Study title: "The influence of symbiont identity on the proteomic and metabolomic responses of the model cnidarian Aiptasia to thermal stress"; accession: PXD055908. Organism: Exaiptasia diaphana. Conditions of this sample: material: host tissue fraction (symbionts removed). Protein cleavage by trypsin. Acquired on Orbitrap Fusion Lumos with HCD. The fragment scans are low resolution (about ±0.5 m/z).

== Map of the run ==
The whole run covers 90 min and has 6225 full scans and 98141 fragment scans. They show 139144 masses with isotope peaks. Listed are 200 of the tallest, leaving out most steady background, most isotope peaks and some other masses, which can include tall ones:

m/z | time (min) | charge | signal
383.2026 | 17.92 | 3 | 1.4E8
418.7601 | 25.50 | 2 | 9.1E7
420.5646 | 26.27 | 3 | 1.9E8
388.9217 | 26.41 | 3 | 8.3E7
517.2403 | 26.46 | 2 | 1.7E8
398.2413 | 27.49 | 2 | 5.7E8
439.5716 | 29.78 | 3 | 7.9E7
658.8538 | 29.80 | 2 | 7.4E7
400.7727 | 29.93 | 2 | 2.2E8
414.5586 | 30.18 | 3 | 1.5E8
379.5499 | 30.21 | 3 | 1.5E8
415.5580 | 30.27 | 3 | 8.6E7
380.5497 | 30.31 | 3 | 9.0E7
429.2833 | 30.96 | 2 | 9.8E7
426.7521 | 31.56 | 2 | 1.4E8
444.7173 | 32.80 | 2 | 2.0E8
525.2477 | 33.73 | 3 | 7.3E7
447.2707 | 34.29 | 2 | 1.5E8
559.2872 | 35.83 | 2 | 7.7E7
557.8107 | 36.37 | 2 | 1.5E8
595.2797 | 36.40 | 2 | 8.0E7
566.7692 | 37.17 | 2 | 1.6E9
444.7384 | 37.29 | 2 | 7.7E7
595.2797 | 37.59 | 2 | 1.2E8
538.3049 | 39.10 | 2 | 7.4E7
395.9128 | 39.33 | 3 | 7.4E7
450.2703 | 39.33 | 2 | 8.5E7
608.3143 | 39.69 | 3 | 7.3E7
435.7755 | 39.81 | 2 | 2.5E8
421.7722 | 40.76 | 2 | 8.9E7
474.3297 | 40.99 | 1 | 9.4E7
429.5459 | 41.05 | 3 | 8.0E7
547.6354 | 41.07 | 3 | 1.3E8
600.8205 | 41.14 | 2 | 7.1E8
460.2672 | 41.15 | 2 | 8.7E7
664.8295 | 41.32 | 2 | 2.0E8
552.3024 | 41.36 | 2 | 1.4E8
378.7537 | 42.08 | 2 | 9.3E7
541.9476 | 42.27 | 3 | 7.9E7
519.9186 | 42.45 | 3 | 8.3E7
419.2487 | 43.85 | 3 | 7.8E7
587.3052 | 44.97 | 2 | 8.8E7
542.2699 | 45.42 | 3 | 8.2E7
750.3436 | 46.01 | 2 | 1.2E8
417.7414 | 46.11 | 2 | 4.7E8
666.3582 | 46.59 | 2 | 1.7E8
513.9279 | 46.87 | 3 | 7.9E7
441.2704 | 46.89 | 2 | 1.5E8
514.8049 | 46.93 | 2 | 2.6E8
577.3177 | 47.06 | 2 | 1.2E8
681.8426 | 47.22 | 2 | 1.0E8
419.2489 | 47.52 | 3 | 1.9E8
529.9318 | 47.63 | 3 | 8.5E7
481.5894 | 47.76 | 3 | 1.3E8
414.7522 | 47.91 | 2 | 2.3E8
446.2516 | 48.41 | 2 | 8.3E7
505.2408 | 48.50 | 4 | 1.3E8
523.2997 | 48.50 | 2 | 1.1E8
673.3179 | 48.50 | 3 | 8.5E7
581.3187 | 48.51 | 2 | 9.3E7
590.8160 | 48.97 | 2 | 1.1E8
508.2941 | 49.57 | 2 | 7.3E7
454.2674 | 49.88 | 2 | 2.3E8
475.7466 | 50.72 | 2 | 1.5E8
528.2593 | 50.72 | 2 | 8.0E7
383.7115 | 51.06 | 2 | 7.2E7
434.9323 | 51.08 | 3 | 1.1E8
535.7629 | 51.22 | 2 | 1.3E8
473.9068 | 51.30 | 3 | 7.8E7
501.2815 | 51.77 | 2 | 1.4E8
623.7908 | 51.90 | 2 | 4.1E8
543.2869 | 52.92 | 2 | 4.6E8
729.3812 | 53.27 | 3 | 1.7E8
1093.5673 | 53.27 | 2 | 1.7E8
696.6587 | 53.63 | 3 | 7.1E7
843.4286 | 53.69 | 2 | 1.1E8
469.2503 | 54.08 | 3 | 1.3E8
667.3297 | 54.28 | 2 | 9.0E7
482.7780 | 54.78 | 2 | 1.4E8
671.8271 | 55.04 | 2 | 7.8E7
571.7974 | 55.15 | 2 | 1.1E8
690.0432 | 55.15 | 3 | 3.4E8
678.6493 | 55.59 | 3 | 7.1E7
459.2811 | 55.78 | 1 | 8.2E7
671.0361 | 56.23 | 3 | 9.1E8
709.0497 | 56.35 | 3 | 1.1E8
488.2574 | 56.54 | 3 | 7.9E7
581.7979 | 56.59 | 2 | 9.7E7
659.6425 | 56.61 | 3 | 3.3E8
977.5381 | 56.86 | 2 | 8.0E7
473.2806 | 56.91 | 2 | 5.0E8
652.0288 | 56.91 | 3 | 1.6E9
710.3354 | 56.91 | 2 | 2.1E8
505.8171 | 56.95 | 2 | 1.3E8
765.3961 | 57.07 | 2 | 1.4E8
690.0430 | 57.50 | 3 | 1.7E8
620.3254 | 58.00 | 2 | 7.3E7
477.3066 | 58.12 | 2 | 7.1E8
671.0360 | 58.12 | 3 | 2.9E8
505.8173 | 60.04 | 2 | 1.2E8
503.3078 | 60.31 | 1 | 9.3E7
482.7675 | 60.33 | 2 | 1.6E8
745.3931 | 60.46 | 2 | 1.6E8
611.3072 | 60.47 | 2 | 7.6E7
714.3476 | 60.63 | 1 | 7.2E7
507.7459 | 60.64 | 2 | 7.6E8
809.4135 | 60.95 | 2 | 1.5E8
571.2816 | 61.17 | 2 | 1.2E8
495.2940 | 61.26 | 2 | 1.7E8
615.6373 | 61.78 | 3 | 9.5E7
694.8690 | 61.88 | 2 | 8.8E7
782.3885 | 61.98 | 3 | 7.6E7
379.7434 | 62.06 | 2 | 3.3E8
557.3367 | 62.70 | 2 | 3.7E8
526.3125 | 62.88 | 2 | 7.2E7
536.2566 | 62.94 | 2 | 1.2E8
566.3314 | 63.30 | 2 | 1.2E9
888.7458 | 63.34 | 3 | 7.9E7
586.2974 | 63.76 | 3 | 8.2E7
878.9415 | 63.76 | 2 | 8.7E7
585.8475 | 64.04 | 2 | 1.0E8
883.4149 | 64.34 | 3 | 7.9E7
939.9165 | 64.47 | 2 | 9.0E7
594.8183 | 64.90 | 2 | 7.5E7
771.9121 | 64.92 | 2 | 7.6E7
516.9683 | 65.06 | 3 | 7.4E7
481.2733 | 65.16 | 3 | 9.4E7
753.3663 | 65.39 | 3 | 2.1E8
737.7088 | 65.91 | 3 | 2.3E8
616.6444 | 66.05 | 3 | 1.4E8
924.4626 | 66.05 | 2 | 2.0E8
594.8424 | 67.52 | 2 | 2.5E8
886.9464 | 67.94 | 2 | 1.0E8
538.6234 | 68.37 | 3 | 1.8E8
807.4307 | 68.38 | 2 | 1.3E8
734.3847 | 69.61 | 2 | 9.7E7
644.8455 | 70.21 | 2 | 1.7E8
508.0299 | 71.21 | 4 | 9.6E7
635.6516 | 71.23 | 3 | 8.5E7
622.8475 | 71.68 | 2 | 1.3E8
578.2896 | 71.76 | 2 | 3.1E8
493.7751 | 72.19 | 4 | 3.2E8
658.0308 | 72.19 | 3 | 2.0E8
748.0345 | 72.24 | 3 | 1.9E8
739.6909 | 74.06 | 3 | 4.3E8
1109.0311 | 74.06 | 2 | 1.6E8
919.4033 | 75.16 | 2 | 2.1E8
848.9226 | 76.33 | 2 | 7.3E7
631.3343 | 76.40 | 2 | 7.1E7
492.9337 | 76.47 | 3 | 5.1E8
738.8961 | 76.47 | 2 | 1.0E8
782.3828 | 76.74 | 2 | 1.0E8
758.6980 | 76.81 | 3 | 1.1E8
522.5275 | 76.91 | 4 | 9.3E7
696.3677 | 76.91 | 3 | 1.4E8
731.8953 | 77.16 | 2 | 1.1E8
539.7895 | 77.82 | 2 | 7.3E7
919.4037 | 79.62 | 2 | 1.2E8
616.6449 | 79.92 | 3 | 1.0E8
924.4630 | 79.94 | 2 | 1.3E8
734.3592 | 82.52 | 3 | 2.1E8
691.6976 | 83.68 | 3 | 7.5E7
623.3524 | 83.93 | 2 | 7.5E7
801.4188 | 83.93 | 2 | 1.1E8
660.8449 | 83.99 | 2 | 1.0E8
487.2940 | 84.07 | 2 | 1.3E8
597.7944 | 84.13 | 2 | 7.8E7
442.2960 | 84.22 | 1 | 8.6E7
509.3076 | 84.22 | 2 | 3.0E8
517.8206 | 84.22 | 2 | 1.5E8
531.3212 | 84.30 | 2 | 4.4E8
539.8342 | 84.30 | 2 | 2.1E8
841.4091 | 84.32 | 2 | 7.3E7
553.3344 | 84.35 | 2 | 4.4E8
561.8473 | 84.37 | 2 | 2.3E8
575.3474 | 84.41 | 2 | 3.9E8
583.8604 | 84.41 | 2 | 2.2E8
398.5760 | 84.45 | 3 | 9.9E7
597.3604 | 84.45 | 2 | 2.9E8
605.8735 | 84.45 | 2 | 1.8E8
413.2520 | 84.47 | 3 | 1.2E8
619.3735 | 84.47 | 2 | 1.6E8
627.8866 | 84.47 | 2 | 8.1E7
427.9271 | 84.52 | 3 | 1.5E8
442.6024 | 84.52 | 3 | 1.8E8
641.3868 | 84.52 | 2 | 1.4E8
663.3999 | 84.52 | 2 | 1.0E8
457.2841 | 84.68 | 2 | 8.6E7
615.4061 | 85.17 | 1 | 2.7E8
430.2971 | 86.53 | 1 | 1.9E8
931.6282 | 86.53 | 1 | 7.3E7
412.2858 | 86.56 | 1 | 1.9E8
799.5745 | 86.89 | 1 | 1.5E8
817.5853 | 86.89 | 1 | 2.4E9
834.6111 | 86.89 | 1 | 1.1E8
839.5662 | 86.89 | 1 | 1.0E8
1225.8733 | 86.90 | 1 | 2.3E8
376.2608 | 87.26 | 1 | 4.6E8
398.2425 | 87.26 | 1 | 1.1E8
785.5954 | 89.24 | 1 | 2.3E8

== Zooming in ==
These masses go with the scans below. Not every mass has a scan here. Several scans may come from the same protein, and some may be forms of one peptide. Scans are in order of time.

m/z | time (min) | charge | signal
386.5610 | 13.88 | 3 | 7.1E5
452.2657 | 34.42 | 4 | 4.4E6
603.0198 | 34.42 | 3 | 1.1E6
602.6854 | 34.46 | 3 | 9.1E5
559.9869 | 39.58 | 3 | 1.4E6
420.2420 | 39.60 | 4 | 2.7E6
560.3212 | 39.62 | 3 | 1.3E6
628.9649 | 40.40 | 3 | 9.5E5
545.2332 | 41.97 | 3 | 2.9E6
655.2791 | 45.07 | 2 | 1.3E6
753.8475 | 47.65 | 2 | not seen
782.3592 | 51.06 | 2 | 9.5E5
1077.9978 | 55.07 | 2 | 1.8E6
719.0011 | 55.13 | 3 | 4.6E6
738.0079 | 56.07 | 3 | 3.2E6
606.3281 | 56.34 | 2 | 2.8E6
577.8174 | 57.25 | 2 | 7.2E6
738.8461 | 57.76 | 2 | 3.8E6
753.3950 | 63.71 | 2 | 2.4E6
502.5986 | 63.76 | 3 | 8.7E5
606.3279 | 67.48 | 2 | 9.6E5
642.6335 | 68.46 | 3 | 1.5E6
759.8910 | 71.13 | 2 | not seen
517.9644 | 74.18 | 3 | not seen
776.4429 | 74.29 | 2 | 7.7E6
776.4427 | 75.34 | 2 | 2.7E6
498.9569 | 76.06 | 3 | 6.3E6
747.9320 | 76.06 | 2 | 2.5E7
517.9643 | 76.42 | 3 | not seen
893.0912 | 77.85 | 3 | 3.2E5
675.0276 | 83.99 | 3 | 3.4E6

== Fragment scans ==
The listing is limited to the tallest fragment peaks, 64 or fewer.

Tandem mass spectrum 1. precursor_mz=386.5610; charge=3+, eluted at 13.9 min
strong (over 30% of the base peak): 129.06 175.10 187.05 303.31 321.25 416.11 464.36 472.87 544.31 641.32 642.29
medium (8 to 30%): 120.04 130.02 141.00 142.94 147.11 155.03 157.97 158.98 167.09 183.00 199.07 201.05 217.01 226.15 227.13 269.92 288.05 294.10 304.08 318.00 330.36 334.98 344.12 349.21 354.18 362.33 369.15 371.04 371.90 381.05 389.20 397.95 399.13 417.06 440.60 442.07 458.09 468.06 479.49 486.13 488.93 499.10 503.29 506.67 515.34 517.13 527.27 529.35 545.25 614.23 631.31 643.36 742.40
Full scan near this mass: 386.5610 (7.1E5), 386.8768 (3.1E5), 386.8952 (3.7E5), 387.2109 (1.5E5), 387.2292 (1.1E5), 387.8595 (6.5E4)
Assignments:
y1+ +R: 175.10
y2+ +K: 303.31
y4+ +QL: 544.31
y5+ +P: 641.32
y5++: 321.25
y9++: 515.34
b5+: 517.13
b6+ +P: 614.23
y4-NH3+: 527.27
y6++ or b7++: 371.90
b4-NH3+ or y3-NH3+: 399.13
b4+ or y3+: 416.11
y6+ or b7+: 742.40
y4+ isotope: 545.25
y5+ isotope: 642.29
Rank 1: KASETPQLKR (prob. 99%)
Source protein: Glyceraldehyde-3-phosphate dehydrogenase (A0A913WWP2)

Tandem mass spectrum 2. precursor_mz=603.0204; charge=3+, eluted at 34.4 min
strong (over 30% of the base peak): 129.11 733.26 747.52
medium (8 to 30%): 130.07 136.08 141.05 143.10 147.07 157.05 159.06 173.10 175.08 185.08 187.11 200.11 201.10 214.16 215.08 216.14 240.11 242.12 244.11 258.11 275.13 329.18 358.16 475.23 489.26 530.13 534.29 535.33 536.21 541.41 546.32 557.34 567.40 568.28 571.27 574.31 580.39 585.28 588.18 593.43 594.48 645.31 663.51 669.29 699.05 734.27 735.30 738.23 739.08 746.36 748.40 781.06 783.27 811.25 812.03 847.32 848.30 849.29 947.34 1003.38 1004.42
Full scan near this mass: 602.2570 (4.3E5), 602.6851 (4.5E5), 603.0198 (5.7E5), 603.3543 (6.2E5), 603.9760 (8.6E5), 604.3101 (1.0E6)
Assignments:
y1+ +K: 147.07
y2+ +K: 275.13
y4+ +TI: 489.26
y6+ +KE: 746.36
y11++: 663.51
y12++ +A: 699.05
y13++ +P: 747.52
y15++ +AK: 847.32
b2+ +LA: 185.08
b9+: 947.34
y1-H2O+: 129.11
a2+ or b3++: 157.05
imm Y: 136.08
Rank 1: LAKPASYDTIKETIKK isolated at M+1 (prob. 99%)
Source protein: Glyceraldehyde-3-phosphate dehydrogenase (A0A913WWP2)

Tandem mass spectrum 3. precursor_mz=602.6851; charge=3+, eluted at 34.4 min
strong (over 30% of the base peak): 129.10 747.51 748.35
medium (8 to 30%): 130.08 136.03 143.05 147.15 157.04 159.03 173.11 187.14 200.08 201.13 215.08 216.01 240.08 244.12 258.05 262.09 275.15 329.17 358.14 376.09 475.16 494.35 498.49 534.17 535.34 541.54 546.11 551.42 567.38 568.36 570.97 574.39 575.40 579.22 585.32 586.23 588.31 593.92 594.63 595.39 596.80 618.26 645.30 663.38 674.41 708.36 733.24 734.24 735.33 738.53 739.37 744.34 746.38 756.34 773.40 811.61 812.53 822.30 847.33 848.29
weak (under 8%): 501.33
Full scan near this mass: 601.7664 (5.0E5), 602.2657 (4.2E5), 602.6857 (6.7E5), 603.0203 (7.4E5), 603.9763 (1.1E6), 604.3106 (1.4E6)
Assignments:
y1+ +K: 147.15
y2+ +K: 275.15
y5+ +ETI: 618.26
y6+ +K: 746.38
y11++: 663.38
y13++ +PA: 747.51
y14++ +K: 811.61
b6+: 568.36
y1-H2O+: 129.10
a2+ or b3++: 157.04
precursor-H2O+++: 596.80
imm Y: 136.03
Rank 1: LAKPASYDTIKETIKK (prob. 98%)
Source protein: Glyceraldehyde-3-phosphate dehydrogenase (A0A913WWP2)

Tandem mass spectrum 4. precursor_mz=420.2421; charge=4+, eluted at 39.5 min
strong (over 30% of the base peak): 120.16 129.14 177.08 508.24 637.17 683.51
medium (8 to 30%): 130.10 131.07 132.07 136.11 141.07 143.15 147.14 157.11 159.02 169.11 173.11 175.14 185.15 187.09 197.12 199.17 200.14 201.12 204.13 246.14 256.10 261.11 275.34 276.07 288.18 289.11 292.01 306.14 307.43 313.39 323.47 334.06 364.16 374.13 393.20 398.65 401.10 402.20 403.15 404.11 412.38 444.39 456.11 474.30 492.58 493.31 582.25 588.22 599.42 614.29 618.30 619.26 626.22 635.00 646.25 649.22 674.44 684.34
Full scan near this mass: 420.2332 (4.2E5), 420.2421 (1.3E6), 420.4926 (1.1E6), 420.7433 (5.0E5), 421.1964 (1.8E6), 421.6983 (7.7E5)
Against scan 3, this peptide measures about 128.09 Da lighter. Recurring here: scan 3's y1+. Moved by the same mass, divided by the ion's charge: scan 3's y6+ to 618.30 (y5+ here), y11++ to 599.42 (y10++ here), y13++ to 683.51 (y12++ here).
Assignments:
y1+ +K: 147.14
y5+: 618.30
y10++: 599.42
y11++ +A: 635.00
y12++ +P: 683.51
b2+ +LA: 185.15
y1-H2O+: 129.14
a2+ or b3++: 157.11
y8++ or b9++: 474.30
imm Y: 136.11
Rank 1: LAKPASYDTIKETIK (prob. 99%)
Source protein: Glyceraldehyde-3-phosphate dehydrogenase (A0A913WWP2)

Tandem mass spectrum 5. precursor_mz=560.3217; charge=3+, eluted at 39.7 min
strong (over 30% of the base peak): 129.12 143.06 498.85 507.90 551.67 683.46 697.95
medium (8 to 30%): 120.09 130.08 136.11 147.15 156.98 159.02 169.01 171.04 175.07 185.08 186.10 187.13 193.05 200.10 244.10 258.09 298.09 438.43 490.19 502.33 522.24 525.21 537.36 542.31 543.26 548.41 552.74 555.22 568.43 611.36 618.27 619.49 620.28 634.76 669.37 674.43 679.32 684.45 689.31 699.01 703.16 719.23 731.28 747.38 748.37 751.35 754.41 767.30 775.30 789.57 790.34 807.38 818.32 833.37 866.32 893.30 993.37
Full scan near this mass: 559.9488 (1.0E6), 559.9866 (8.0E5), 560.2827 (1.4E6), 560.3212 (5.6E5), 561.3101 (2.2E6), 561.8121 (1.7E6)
Assignments:
y1+ +K: 147.15
y4+ +ETI: 490.19
y5+ +K: 618.27
y11++: 634.76
y12++ +P: 683.46
y13++ +K: 747.38
y13+++: 498.85
b2+ +LA: 185.08
b6+: 568.43
y1-H2O+: 129.12
b7+ or y6+: 731.28
imm Y: 136.11
Rank 1: LAKPASYDTIKETIK isolated at M+1 (prob. 99%)
Source protein: Glyceraldehyde-3-phosphate dehydrogenase (A0A913WWP2)

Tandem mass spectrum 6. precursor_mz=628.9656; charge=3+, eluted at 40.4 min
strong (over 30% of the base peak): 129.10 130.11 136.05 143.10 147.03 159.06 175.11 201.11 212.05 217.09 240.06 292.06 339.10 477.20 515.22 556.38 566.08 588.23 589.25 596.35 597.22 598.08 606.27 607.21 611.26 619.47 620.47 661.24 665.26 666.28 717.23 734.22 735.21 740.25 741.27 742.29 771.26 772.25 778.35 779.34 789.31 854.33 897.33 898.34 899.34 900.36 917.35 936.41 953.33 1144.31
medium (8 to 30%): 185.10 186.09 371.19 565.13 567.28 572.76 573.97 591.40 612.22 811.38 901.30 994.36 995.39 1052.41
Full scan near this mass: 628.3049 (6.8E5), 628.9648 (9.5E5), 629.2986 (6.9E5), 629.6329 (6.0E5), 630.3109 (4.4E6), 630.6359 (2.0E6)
Assignments:
y1+ +R: 175.11
y4+ +SQS: 477.20
y5+ +E: 606.27
y6+ +Q: 734.22
y7+ +Y: 897.33
y9+ +SC(+57.02): 1144.31
y9++: 572.76
y15++: 899.34
b5+: 515.22
b7+ +LL: 741.27
b7++: 371.19
b8-NH3+: 811.38
imm Y: 136.05
y5+ isotope: 607.21
y6+ isotope: 735.21
b7+ isotope: 742.29
y7+ isotope: 898.34
Rank 1: SKSDPLLSC(+57.02)YQESQSR (prob. 99%)
Source protein: WSC domain-containing protein (A0A913WX31)

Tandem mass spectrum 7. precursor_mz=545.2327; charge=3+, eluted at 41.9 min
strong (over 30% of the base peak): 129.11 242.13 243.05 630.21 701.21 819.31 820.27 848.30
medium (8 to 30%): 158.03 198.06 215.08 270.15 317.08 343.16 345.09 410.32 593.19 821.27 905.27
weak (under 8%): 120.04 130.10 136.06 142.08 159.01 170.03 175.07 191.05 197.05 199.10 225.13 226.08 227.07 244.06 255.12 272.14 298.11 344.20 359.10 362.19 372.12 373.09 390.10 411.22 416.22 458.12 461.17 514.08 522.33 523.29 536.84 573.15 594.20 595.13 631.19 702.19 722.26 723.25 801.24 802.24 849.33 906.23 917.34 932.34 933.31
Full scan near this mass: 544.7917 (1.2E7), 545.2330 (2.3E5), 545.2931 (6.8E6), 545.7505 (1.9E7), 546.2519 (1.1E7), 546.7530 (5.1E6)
Assignments: -
Rank 1: no reliable match

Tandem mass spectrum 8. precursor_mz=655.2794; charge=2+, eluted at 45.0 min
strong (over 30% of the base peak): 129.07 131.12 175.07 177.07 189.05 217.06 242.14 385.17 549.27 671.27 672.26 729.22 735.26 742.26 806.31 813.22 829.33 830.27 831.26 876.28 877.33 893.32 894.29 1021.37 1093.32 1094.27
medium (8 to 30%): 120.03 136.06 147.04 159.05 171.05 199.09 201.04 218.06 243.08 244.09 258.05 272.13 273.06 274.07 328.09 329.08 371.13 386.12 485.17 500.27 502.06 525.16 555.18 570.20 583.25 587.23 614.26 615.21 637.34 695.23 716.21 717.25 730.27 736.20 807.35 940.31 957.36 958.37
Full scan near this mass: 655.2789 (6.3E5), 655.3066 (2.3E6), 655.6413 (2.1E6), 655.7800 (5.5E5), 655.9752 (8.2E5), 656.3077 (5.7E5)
Assignments:
y1+ +R: 175.07
y3+ +PL: 385.17
y4+ +D: 500.27
y5+ +D: 615.21
y6+ +N: 729.22
y7+ +F: 876.28
y9+ +GC(+57.02): 1093.32
b2+ +SE: 217.06
b6+: 695.23
a2+: 189.05
imm F: 120.03
y3+ isotope: 386.12
y6+ isotope: 730.27
y7+ isotope: 877.33
y9+ isotope: 1094.27
Rank 1: SEGC(+57.02)FNDDPLR (prob. 99%)
Source protein: WSC domain-containing protein (A0A913WX31)

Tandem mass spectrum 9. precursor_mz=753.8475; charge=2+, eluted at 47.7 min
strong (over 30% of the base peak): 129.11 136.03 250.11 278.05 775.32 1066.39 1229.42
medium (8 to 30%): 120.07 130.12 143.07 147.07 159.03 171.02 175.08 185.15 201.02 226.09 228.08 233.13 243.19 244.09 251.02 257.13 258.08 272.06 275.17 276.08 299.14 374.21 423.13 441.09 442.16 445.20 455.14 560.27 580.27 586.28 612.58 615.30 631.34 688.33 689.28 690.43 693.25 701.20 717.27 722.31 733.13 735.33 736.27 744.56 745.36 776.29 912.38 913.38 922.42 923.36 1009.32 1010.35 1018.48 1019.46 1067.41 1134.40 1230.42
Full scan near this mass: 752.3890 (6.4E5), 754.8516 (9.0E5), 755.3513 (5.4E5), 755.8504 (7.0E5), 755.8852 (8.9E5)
Assignments:
y1+ +K: 147.07
y2+ +Q: 275.17
y3+ +V: 374.21
y4+ +A: 445.20
y5+ +D: 560.27
y6+ +A: 631.34
y7+ +G: 688.33
y8+ +S: 775.32
y9+ +F: 922.42
y10+ +S: 1009.32
y11+ +G: 1066.39
y12+ +Y: 1229.42
y12++: 615.30
b2+ +NY: 278.05
b3+ +Y: 441.09
y1-H2O+: 129.11
y2-H2O+: 257.13
y2-NH3+: 258.08
b3-H2O+: 423.13
a2+: 250.11
imm F: 120.07
imm Y: 136.03
y7+ isotope: 689.28
y8+ isotope: 776.29
y9+ isotope: 923.36
y11+ isotope: 1067.41
y12+ isotope: 1230.42
Rank 1: NYYGSFSGADAVQK (prob. 99%)
Source protein: WSC domain-containing protein (A0A913WX31)

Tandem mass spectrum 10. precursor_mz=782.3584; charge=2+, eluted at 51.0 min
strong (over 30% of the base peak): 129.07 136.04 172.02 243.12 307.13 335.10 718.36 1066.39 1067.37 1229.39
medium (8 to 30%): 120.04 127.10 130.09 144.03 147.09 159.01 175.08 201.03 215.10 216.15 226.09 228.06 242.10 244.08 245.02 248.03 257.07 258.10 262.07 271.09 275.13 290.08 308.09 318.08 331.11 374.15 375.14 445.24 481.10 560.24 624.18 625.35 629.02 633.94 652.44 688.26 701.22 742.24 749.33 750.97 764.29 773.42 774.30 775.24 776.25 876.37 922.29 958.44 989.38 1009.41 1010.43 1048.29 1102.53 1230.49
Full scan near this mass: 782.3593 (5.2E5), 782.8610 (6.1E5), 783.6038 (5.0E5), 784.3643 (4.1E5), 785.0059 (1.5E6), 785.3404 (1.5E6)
Relative to scan 9, this peptide measures about 57.02 Da heavier. The peaks in common include that scan's y4+, y5+, y7+, y8+, y9+, y10+, y11+ and y12+. Moved by the same mass: that scan's b2+ to 335.10.
Assignments:
y1+ +K: 147.09
y2+ +Q: 275.13
y3+ +V: 374.15
y4+ +A: 445.24
y5+ +D: 560.24
y7+ +GA: 688.26
y8+ +S: 775.24
y9+ +F: 922.29
y10+ +S: 1009.41
y11+ +G: 1066.39
y12+ +Y: 1229.39
b1+ +(+57.02)-N: 172.02
b2+ +Y: 335.10
b7+: 876.37
y1-H2O+: 129.07
y2-H2O+: 257.07
y2-NH3+: 258.10
b2-NH3+: 318.08
b3-NH3+: 481.10
b5-H2O+: 624.18
a1+: 144.03
a2+: 307.13
precursor-H2O++: 773.42
imm F: 120.04
imm Y: 136.04
y8+ isotope: 776.25
y10+ isotope: 1010.43
y11+ isotope: 1067.37
y12+ isotope: 1230.49
Rank 1: (+57.02)-NYYGSFSGADAVQK (prob. 75%)
Source protein: WSC domain-containing protein (A0A913WX31), if the peptide is right

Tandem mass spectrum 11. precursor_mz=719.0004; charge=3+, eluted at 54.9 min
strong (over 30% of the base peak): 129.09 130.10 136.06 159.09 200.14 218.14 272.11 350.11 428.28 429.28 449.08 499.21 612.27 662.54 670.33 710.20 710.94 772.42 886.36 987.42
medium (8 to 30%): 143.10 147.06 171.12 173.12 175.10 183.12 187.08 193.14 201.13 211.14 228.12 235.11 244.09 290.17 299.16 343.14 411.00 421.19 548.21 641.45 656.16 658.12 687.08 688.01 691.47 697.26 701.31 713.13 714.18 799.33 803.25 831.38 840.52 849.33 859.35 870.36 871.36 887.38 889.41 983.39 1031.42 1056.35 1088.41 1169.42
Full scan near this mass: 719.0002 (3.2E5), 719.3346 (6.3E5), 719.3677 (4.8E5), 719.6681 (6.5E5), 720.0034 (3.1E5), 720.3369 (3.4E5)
Assignments:
y1+ +K: 147.06
y2+ +A: 218.14
y4+ +PI: 428.28
y5+ +A: 499.21
y6+ +L: 612.27
y7+ +C(+57.02): 772.42
y8+ +N: 886.36
y9+ +T: 987.42
y10+ +T: 1088.41
b2+ +SM(+15.99): 235.11
b3+ +D: 350.11
b4+ +V: 449.08
b5+ +V: 548.21
y1-H2O+: 129.09
y2-H2O+: 200.14
b8-NH3+: 803.25
b9-H2O+: 889.41
precursor-H2O+++: 713.13
y4+ isotope: 429.28
y8+ isotope: 887.38
Rank 1: SM(+15.99)DVVSNASC(+57.02)TTNC(+57.02)LAPIAK (prob. 99%)
Source protein: Glyceraldehyde-3-phosphate dehydrogenase (A0A913WWP2)

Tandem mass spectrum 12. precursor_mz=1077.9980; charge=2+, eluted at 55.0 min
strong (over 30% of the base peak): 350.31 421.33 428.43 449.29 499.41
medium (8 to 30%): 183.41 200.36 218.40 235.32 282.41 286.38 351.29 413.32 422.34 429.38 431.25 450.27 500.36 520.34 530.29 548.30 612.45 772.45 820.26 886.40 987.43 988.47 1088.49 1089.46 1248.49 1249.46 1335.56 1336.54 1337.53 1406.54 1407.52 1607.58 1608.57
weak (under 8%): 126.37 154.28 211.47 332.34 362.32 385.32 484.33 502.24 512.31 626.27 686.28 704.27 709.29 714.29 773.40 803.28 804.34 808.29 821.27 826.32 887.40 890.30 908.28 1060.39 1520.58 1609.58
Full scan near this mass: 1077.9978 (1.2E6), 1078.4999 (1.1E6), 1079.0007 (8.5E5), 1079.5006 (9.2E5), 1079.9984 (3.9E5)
Same neutral mass as scan 11, at another charge and at about the same time. Recurring here: that scan's y2+, y4+, y5+, y6+, y7+, y8+, y9+ and y10+.
Assignments:
y2+ +AK: 218.40
y4+ +PI: 428.43
y5+ +A: 499.41
y6+ +L: 612.45
y7+ +C(+57.02): 772.45
y8+ +N: 886.40
y9+ +T: 987.43
y10+ +T: 1088.49
y11+ +C(+57.02): 1248.49
y12+ +S: 1335.56
y13+ +A: 1406.54
y14+ +N: 1520.58
y15+ +S: 1607.58
b2+ +SM(+15.99): 235.32
b3+ +D: 350.31
b4+ +V: 449.29
b5+ +V: 548.30
b8+ +SNA: 820.26
b4-H2O+: 431.25
b5-H2O+: 530.29
b8-NH3+: 803.28
b9-NH3+: 890.30
a4+: 421.33
a5+: 520.34
b3+ isotope: 351.29
y4+ isotope: 429.38
b4+ isotope: 450.27
y5+ isotope: 500.36
y7+ isotope: 773.40
b8+ isotope: 821.27
y8+ isotope: 887.40
y9+ isotope: 988.47
y10+ isotope: 1089.46
y11+ isotope: 1249.46
y12+ isotope: 1336.54
y13+ isotope: 1407.52
y15+ isotope: 1608.57
Rank 1: SM(+15.99)DVVSNASC(+57.02)TTNC(+57.02)LAPIAK (prob. 99%)
Source protein: Glyceraldehyde-3-phosphate dehydrogenase (A0A913WWP2)

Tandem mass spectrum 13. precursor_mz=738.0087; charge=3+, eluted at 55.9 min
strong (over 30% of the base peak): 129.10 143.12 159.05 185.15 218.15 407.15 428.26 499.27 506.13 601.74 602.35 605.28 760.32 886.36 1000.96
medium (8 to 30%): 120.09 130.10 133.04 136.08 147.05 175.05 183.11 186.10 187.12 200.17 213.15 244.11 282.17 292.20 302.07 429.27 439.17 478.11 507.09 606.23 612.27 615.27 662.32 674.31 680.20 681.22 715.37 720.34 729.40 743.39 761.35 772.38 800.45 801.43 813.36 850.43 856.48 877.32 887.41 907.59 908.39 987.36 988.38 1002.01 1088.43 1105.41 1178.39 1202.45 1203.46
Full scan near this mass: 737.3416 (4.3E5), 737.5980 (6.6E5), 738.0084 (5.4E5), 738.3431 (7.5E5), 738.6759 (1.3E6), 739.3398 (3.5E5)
Relative to scan 12, this peptide measures about 57.02 Da heavier. The peaks in common include that scan's y2+, y4+, y5+, y6+, y7+, y8+, y9+ and y10+. Moved by the same mass: scan 12's b2+ to 292.20, b3+ to 407.15, b4+ to 506.13, b5+ to 605.28, b8+ to 877.32.
Assignments:
y1+ +K: 147.05
y2+ +A: 218.15
y4+ +PI: 428.26
y5+ +A: 499.27
y6+ +L: 612.27
y7+ +C(+57.02): 772.38
y8+ +N: 886.36
y9+ +T: 987.36
y10+ +T: 1088.43
b2+ +(+57.02)-SM(+15.99): 292.20
b3+ +D: 407.15
b4+ +V: 506.13
b5+ +V: 605.28
b8+ +SNA: 877.32
y1-H2O+: 129.10
b6-H2O+: 674.31
a4+: 478.11
y4+ isotope: 429.27
b4+ isotope: 507.09
b5+ isotope: 606.23
y8+ isotope: 887.41
y9+ isotope: 988.38
Rank 1: (+57.02)-SM(+15.99)DVVSNASC(+57.02)TTNC(+57.02)LAPIAK (prob. 85%)
Source protein: Glyceraldehyde-3-phosphate dehydrogenase (A0A913WWP2)

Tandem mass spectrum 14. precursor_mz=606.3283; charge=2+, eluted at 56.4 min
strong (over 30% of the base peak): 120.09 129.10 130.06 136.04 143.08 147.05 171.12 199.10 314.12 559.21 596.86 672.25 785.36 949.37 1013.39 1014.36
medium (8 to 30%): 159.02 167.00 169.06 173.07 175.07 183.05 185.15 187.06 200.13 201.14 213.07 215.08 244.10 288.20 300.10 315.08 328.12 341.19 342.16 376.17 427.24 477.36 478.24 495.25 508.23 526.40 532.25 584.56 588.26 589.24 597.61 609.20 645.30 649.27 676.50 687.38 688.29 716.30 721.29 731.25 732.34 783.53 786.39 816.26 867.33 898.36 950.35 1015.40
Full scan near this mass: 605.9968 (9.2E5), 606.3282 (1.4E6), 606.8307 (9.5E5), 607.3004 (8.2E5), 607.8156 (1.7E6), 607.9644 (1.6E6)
Assignments:
y1+ +Q: 147.05
y4+ +H(+57.02)M(+15.99)A: 559.21
y5+ +L: 672.25
y6+ +L: 785.36
y7+ +L: 898.36
y8+ +D: 1013.39
b2+ +VV: 199.10
b3+ +D: 314.12
b4+ +L: 427.24
y1-H2O+: 129.10
a2+: 171.12
y6+ isotope: 786.39
y8+ isotope: 1014.36
Rank 1: VVDLLLH(+57.02)M(+15.99)AQ (prob. 75%)
Source protein: Glyceraldehyde-3-phosphate dehydrogenase (A0A913WWP2), if the peptide is right

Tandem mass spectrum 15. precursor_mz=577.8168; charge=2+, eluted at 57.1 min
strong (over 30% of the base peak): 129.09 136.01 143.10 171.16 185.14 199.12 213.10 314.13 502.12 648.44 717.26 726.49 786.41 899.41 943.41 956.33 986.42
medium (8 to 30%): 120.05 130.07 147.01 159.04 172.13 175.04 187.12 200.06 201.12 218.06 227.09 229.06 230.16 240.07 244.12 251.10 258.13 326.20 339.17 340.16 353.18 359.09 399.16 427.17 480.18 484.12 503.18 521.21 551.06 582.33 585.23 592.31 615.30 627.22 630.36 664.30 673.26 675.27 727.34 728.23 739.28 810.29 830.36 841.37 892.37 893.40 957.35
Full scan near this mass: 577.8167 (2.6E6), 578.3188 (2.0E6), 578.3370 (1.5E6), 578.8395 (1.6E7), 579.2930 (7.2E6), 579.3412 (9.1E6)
Assignments:
y1+ +Q: 147.01
y2+ +A: 218.06
y4+ +HM(+15.99): 502.12
y5+ +L: 615.30
y6+ +L: 728.23
y7+ +L: 841.37
y8+ +D: 956.33
b2+ +VV: 199.12
b3+ +D: 314.13
b4+ +L: 427.17
y1-H2O+: 129.09
y4-H2O+: 484.12
a2+: 171.16
a4+: 399.16
y4+ isotope: 503.18
y8+ isotope: 957.35
Rank 1: VVDLLLHM(+15.99)AQ (prob. 99%)
Source protein: Glyceraldehyde-3-phosphate dehydrogenase (A0A913WWP2)

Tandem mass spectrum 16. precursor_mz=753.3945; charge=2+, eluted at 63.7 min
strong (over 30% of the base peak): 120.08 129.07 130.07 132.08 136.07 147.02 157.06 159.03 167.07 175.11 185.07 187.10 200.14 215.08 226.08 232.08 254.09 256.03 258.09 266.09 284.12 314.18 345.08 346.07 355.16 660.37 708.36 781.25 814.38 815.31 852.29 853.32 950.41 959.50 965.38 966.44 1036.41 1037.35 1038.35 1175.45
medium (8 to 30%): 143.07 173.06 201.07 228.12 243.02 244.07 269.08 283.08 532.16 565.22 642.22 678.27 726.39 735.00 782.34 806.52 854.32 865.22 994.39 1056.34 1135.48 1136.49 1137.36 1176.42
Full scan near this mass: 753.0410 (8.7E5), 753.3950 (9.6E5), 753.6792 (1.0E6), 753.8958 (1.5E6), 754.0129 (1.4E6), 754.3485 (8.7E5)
Assignments:
y1+ +K: 147.02
y7+: 781.25
y8+ +A: 852.29
y9+ +L: 965.38
y10+ +A: 1036.41
y11+ +V: 1135.48
y13++ +PS: 660.37
b2+ +VS: 187.10
b3+ +P: 284.12
y1-H2O+: 129.07
y2-H2O+: 200.14
b3-H2O+: 266.09
a2+: 159.03
a3+: 256.03
imm F: 120.08
y7+ isotope: 782.34
y8+ isotope: 853.32
y9+ isotope: 966.44
y10+ isotope: 1037.35
Rank 1: VSPSVALANC(+57.02)FAAAK (prob. 99%)
Source protein: WSC domain-containing protein (A0A913WX31)

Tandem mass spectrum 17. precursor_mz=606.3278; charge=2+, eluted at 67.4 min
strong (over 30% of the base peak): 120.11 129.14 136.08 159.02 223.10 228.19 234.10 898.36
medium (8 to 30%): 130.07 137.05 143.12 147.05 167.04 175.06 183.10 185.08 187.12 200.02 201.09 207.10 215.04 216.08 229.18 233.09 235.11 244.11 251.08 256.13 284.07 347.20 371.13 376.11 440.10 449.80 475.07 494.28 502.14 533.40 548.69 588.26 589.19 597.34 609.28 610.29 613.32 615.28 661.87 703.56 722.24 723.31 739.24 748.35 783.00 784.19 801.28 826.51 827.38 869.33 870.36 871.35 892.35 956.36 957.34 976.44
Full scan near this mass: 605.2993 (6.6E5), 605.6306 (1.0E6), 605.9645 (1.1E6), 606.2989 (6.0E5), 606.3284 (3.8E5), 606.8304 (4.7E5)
Relative to scan 15, this peptide measures about 57.02 Da heavier. Recurring here: scan 15's y1+, y4+, y5+ and y8+. Moved by the same mass: scan 15's b2+ to 256.13, b3+ to 371.13.
Assignments:
y1+ +Q: 147.05
y4+ +HM(+15.99)A: 502.14
y5+ +L: 615.28
y8+ +DLL: 956.36
b2+ +(+57.02)-VV: 256.13
b3+ +D: 371.13
y2-H2O+: 200.02
y2-NH3+: 201.09
b8-H2O+: 976.44
a1+: 129.14
a2+: 228.19
y8+ isotope: 957.34
Rank 1: (+57.02)-VVDLLLHM(+15.99)AQ (prob. 70%)
Source protein: Glyceraldehyde-3-phosphate dehydrogenase (A0A913WWP2), if the peptide is right

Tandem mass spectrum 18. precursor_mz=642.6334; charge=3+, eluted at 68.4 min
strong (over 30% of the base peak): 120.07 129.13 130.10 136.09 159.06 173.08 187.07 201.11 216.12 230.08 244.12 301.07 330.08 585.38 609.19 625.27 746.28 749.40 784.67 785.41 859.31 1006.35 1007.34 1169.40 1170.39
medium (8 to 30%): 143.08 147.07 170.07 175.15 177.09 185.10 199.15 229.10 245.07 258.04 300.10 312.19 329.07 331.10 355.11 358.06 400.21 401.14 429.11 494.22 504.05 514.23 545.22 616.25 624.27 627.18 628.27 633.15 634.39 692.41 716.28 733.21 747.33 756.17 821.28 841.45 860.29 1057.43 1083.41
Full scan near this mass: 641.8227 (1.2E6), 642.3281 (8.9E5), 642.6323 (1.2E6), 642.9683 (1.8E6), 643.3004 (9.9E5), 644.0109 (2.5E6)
Assignments:
y1+ +K: 147.07
y2+ +P: 244.12
y3+ +S: 331.10
y4+ +Y: 494.22
y5+ +D: 609.19
y6+ +H: 746.28
y7+ +I: 859.31
y8+ +F: 1006.35
y8++: 504.05
y9+ +Y: 1169.40
y9++: 585.38
y11++ +DV: 692.41
y12++ +N: 749.40
y13++ +A: 784.67
b4+: 358.06
b5+ +A: 429.11
a5+: 401.14
imm F: 120.07
imm Y: 136.09
imm W: 159.06
y6+ isotope: 747.33
y8+ isotope: 1007.34
y9+ isotope: 1170.39
Rank 1: GGGWANDVYFIHDYSPK (prob. 99%)
Source protein: WSC domain-containing protein (A0A913WX31)

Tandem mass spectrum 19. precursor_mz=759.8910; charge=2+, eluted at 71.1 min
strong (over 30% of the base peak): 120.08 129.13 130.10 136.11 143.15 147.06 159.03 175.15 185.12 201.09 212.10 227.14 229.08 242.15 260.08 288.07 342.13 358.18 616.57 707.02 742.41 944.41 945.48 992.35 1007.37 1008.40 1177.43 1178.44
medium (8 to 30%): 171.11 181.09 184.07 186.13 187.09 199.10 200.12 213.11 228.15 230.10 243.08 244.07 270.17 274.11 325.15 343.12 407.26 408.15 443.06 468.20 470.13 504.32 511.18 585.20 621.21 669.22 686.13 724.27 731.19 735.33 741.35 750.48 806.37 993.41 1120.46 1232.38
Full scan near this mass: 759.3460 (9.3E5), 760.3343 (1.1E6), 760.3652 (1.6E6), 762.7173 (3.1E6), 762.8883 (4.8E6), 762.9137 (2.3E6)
Assignments:
y1+ +K: 147.06
y2+ +I: 260.08
y3+ +F: 407.26
y5+ +DV: 621.21
y6+ +N: 735.33
y7+ +A: 806.37
y8+ +W: 992.35
y10+ +GA: 1120.46
y11+ +G: 1177.43
b2+ +NN: 229.08
b3+ +L: 342.13
y1-H2O+: 129.13
y2-H2O+: 242.15
b3-NH3+: 325.15
a2+: 201.09
imm F: 120.08
imm W: 159.03
y8+ isotope: 993.41
y11+ isotope: 1178.44
Rank 1: NNLGGAWANDVFIK (prob. 99%)
Source protein: WSC domain-containing protein (A0A913WX31)

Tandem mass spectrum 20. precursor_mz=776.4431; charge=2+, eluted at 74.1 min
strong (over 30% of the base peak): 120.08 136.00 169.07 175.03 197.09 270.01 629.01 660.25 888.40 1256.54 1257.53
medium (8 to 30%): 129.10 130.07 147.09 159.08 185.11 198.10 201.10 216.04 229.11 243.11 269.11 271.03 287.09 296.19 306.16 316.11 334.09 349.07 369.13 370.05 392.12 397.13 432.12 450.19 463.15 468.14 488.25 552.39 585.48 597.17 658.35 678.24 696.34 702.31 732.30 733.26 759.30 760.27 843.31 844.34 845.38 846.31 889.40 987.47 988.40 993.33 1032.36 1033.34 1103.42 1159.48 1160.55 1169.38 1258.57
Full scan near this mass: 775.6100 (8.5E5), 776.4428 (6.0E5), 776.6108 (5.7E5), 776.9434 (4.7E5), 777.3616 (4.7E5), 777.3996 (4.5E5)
Assignments:
y1+ +R: 175.03
y4+ +LTV: 488.25
y6+ +VD: 702.31
y8+ +SV: 888.40
y9+ +V: 987.47
y11+ +PD(+57.02): 1256.54
y11++: 629.01
b2+ +VP: 197.09
b3+ +V: 296.19
b7-H2O+: 733.26
a2+: 169.07
y10+ or b11-H2O+: 1159.48
y8+ isotope: 889.40
y9+ isotope: 988.40
y11+ isotope: 1257.53
Rank 1: VPVPD(+57.02)VSVVDLTVR (prob. 70%)
Source protein: Glyceraldehyde-3-phosphate dehydrogenase (A0A913WWP2), if the peptide is right

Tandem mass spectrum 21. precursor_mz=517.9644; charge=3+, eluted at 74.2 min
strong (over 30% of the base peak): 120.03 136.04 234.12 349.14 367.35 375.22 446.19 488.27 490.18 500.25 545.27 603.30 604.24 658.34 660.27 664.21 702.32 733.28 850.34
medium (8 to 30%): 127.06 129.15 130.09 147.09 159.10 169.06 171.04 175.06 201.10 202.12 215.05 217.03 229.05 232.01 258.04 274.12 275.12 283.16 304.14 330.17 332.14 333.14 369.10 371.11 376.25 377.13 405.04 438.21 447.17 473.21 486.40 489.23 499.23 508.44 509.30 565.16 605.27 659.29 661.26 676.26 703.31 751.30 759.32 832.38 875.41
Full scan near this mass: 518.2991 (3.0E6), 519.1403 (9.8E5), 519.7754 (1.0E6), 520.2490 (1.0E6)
Assignments:
y1+ +R: 175.06
y2+ +V: 274.12
y3+ +T: 375.22
y4+ +L: 488.27
y5+ +D: 603.30
y6+ +V: 702.32
b5+: 565.16
b6+ +V: 664.21
b7+ +S: 751.30
b8+ +V: 850.34
b7-H2O++: 367.35
b8-H2O+: 832.38
y4+ isotope: 489.23
y5+ isotope: 604.24
y6+ isotope: 703.31
Rank 1: (+57.02)-VPVPDVSVVDLTVR (prob. 40%); alternatively VPVPD(+57.02)VSVVDLTVR (prob. 25%)
Source protein: Glyceraldehyde-3-phosphate dehydrogenase (A0A913WWP2), if the peptide is right

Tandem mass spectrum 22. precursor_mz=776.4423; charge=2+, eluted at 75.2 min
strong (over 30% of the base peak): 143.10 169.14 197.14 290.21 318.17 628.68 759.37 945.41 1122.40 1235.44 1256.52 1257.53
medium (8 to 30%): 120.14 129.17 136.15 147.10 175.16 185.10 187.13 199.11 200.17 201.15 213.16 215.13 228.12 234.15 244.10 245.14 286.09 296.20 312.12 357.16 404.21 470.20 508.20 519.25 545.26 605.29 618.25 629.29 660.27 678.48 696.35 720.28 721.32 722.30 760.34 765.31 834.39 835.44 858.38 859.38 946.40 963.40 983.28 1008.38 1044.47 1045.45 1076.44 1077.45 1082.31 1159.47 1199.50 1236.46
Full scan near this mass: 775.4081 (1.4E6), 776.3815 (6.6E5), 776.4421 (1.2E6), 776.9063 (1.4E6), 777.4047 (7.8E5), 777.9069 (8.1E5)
Assignments:
y1+ +R: 175.16
y5+: 660.27
y6+ +V: 759.37
y7+ +V: 858.38
y8+ +S: 945.41
y9+ +V: 1044.47
y11+ +PD: 1256.52
y11++: 628.68
y12++ +V: 678.48
b2+ +VP: 197.14
b3+ +V: 296.20
b5+ +PD: 508.20
y3-H2O+: 357.16
y4-H2O+: 470.20
a2+: 169.14
y10+ or b11-H2O+: 1159.47
y6+ isotope: 760.34
y8+ isotope: 946.40
y9+ isotope: 1045.45
y11+ isotope: 1257.53
Rank 1: VPVPDVSVVD(+57.02)LTVR (prob. 45%)
Source protein: Glyceraldehyde-3-phosphate dehydrogenase (A0A913WWP2), if the peptide is right

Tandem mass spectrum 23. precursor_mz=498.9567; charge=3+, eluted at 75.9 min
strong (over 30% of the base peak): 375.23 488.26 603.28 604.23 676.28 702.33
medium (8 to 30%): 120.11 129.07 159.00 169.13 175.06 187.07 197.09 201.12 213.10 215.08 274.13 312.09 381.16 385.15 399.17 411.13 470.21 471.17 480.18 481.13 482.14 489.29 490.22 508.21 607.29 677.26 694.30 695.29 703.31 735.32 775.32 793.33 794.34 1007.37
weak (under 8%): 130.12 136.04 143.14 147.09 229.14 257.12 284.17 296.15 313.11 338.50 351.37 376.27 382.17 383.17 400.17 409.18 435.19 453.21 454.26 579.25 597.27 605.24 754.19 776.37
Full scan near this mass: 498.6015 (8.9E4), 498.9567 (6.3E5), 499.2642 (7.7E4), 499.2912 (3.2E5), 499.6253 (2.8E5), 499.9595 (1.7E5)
Assignments:
y1+ +R: 175.06
y2+ +V: 274.13
y3+ +T: 375.23
y4+ +L: 488.26
y5+ +D: 603.28
y6+ +V: 702.33
b2+ +VP: 197.09
b3+ +V: 296.15
b5+ +PD: 508.21
b6+ +V: 607.29
b7+ +S: 694.30
b8+ +V: 793.33
b10+ +VD: 1007.37
y2-NH3+: 257.12
y4-H2O+: 470.21
b7-H2O+: 676.28
a2+: 169.13
a5+: 480.18
a6+: 579.25
y3+ isotope: 376.27
y4+ isotope: 489.29
y5+ isotope: 604.23
b7-H2O+ isotope: 677.26
b7+ isotope: 695.29
y6+ isotope: 703.31
b8+ isotope: 794.34
Rank 1: VPVPDVSVVDLTVR (prob. 98%)
Source protein: Glyceraldehyde-3-phosphate dehydrogenase (A0A913WWP2)

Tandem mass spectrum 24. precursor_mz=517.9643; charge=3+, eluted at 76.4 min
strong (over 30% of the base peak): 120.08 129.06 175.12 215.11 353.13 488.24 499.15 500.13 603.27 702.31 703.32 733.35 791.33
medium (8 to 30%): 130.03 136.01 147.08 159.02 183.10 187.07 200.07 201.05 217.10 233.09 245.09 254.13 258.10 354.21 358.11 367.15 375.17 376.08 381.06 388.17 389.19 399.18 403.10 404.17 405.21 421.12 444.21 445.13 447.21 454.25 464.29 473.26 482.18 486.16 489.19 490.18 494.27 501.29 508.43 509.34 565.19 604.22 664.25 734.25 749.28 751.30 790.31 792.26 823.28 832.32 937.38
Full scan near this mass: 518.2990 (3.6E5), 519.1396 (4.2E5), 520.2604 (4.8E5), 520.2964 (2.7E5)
Against scan 23, the neutral mass is about 57.02 Da heavier. Shared peaks include scan 23's y1+, y3+, y4+, y5+ and y6+. Moved by the same mass: that scan's b2+ to 254.13, b3+ to 353.13, b5+ to 565.19, b6+ to 664.25, b7+ to 751.30.
Assignments:
y1+ +R: 175.12
y3+ +TV: 375.17
y4+ +L: 488.24
y5+ +D: 603.27
y6+ +V: 702.31
y9++ +VSV: 494.27
b2+ +(+57.02)-VP: 254.13
b3+ +V: 353.13
b5+ +PD: 565.19
b6+ +V: 664.25
b7+ +S: 751.30
y3-NH3+: 358.11
b7-H2O+: 733.35
b7-H2O++: 367.15
a1+: 129.06
y5+ isotope: 604.22
y6+ isotope: 703.32
b7-H2O+ isotope: 734.25
Rank 1: (+57.02)-VPVPDVSVVDLTVR (prob. 70%)
Source protein: Glyceraldehyde-3-phosphate dehydrogenase (A0A913WWP2), if the peptide is right

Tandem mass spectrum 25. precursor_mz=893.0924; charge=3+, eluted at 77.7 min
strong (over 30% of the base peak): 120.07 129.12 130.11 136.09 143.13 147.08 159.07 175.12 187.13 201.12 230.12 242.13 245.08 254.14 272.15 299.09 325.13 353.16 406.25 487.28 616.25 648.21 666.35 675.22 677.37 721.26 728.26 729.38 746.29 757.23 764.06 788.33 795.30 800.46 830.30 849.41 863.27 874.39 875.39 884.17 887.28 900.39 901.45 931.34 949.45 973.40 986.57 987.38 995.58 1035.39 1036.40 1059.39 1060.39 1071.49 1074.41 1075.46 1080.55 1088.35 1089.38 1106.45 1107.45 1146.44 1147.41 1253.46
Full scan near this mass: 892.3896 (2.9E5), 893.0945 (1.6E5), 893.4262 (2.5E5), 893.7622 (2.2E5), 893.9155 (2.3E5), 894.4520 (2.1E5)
Assignments:
y1+ +K: 147.08
y6+: 666.35
y8+ +PH: 900.39
y9+ +S: 987.38
y10+ +S: 1074.41
y13++ +EC(+57.02)Y: 764.06
y16++ +YDG: 931.34
y17++ +Q: 995.58
y19++ +GI: 1080.55
y23+++: 874.39
b3+ +GLT: 272.15
b19++: 1035.39
y1-H2O+: 129.12
a2+: 143.13
precursor-H2O+++: 887.28
imm F: 120.07
imm Y: 136.09
Rank 1: GLTVFGIQYDGEC(+57.02)YSSPHGLSVYK (prob. 99%)
Source protein: WSC domain-containing protein (A0A913WX31)

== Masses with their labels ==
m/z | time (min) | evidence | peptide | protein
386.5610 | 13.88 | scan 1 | KASETPQLKR | Glyceraldehyde-3-phosphate dehydrogenase (A0A913WWP2)
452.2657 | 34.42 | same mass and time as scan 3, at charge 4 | LAKPASYDTIKETIKK | Glyceraldehyde-3-phosphate dehydrogenase (A0A913WWP2)
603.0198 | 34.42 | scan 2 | LAKPASYDTIKETIKK isolated at M+1 | Glyceraldehyde-3-phosphate dehydrogenase (A0A913WWP2)
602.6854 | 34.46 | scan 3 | LAKPASYDTIKETIKK | Glyceraldehyde-3-phosphate dehydrogenase (A0A913WWP2)
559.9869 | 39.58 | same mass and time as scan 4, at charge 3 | LAKPASYDTIKETIK | Glyceraldehyde-3-phosphate dehydrogenase (A0A913WWP2)
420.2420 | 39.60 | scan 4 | LAKPASYDTIKETIK | Glyceraldehyde-3-phosphate dehydrogenase (A0A913WWP2)
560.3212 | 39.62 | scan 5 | LAKPASYDTIKETIK isolated at M+1 | Glyceraldehyde-3-phosphate dehydrogenase (A0A913WWP2)
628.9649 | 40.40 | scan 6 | SKSDPLLSC(+57.02)YQESQSR | WSC domain-containing protein (A0A913WX31)
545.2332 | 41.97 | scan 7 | unknown | -
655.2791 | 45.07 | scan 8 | SEGC(+57.02)FNDDPLR | WSC domain-containing protein (A0A913WX31)
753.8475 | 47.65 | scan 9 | NYYGSFSGADAVQK | WSC domain-containing protein (A0A913WX31)
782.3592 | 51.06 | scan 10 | (+57.02)-NYYGSFSGADAVQK (uncertain) | WSC domain-containing protein (A0A913WX31), if the peptide is right
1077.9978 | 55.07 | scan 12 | SM(+15.99)DVVSNASC(+57.02)TTNC(+57.02)LAPIAK | Glyceraldehyde-3-phosphate dehydrogenase (A0A913WWP2)
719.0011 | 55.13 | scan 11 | SM(+15.99)DVVSNASC(+57.02)TTNC(+57.02)LAPIAK | Glyceraldehyde-3-phosphate dehydrogenase (A0A913WWP2)
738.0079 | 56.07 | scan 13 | (+57.02)-SM(+15.99)DVVSNASC(+57.02)TTNC(+57.02)LAPIAK | Glyceraldehyde-3-phosphate dehydrogenase (A0A913WWP2)
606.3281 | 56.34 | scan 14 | VVDLLLH(+57.02)M(+15.99)AQ (uncertain) | Glyceraldehyde-3-phosphate dehydrogenase (A0A913WWP2), if the peptide is right
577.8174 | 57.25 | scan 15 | VVDLLLHM(+15.99)AQ | Glyceraldehyde-3-phosphate dehydrogenase (A0A913WWP2)
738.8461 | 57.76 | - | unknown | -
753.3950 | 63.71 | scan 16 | VSPSVALANC(+57.02)FAAAK | WSC domain-containing protein (A0A913WX31)
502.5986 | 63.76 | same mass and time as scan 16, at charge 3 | VSPSVALANC(+57.02)FAAAK | WSC domain-containing protein (A0A913WX31)
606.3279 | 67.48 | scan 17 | (+57.02)-VVDLLLHM(+15.99)AQ (uncertain) | Glyceraldehyde-3-phosphate dehydrogenase (A0A913WWP2), if the peptide is right
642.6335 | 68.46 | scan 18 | GGGWANDVYFIHDYSPK | WSC domain-containing protein (A0A913WX31)
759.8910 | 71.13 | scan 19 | NNLGGAWANDVFIK | WSC domain-containing protein (A0A913WX31)
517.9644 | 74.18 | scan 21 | (+57.02)-VPVPDVSVVDLTVR (only a guess) | Glyceraldehyde-3-phosphate dehydrogenase (A0A913WWP2), if the peptide is right
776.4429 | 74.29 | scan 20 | VPVPD(+57.02)VSVVDLTVR (uncertain) | Glyceraldehyde-3-phosphate dehydrogenase (A0A913WWP2), if the peptide is right
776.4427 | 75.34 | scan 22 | VPVPDVSVVD(+57.02)LTVR (only a guess) | Glyceraldehyde-3-phosphate dehydrogenase (A0A913WWP2), if the peptide is right
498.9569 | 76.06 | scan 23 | VPVPDVSVVDLTVR | Glyceraldehyde-3-phosphate dehydrogenase (A0A913WWP2)
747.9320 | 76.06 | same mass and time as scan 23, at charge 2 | VPVPDVSVVDLTVR | Glyceraldehyde-3-phosphate dehydrogenase (A0A913WWP2)
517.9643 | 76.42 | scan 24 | (+57.02)-VPVPDVSVVDLTVR (uncertain) | Glyceraldehyde-3-phosphate dehydrogenase (A0A913WWP2), if the peptide is right
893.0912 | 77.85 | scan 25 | GLTVFGIQYDGEC(+57.02)YSSPHGLSVYK | WSC domain-containing protein (A0A913WX31)
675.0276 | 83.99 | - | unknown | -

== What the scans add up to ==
- Scans 1, 2, 3, 4, 5, 11, 12, 13, 15 and 23: 6 peptides of Glyceraldehyde-3-phosphate dehydrogenase (A0A913WWP2). These scans cover residues 142-161, 234-272 and 324-333 of its 333 residues. Scans 14, 17, 20, 21, 22 and 24 may belong here too.
- Scans 6, 8, 9, 16, 18, 19 and 25: 7 peptides of WSC domain-containing protein (A0A913WX31). These scans cover residues 49-64, 98-111, 129-142, 187-203, 472-482, 494-508 and 511-534 of its 1196 residues. Scan 10 may belong here too.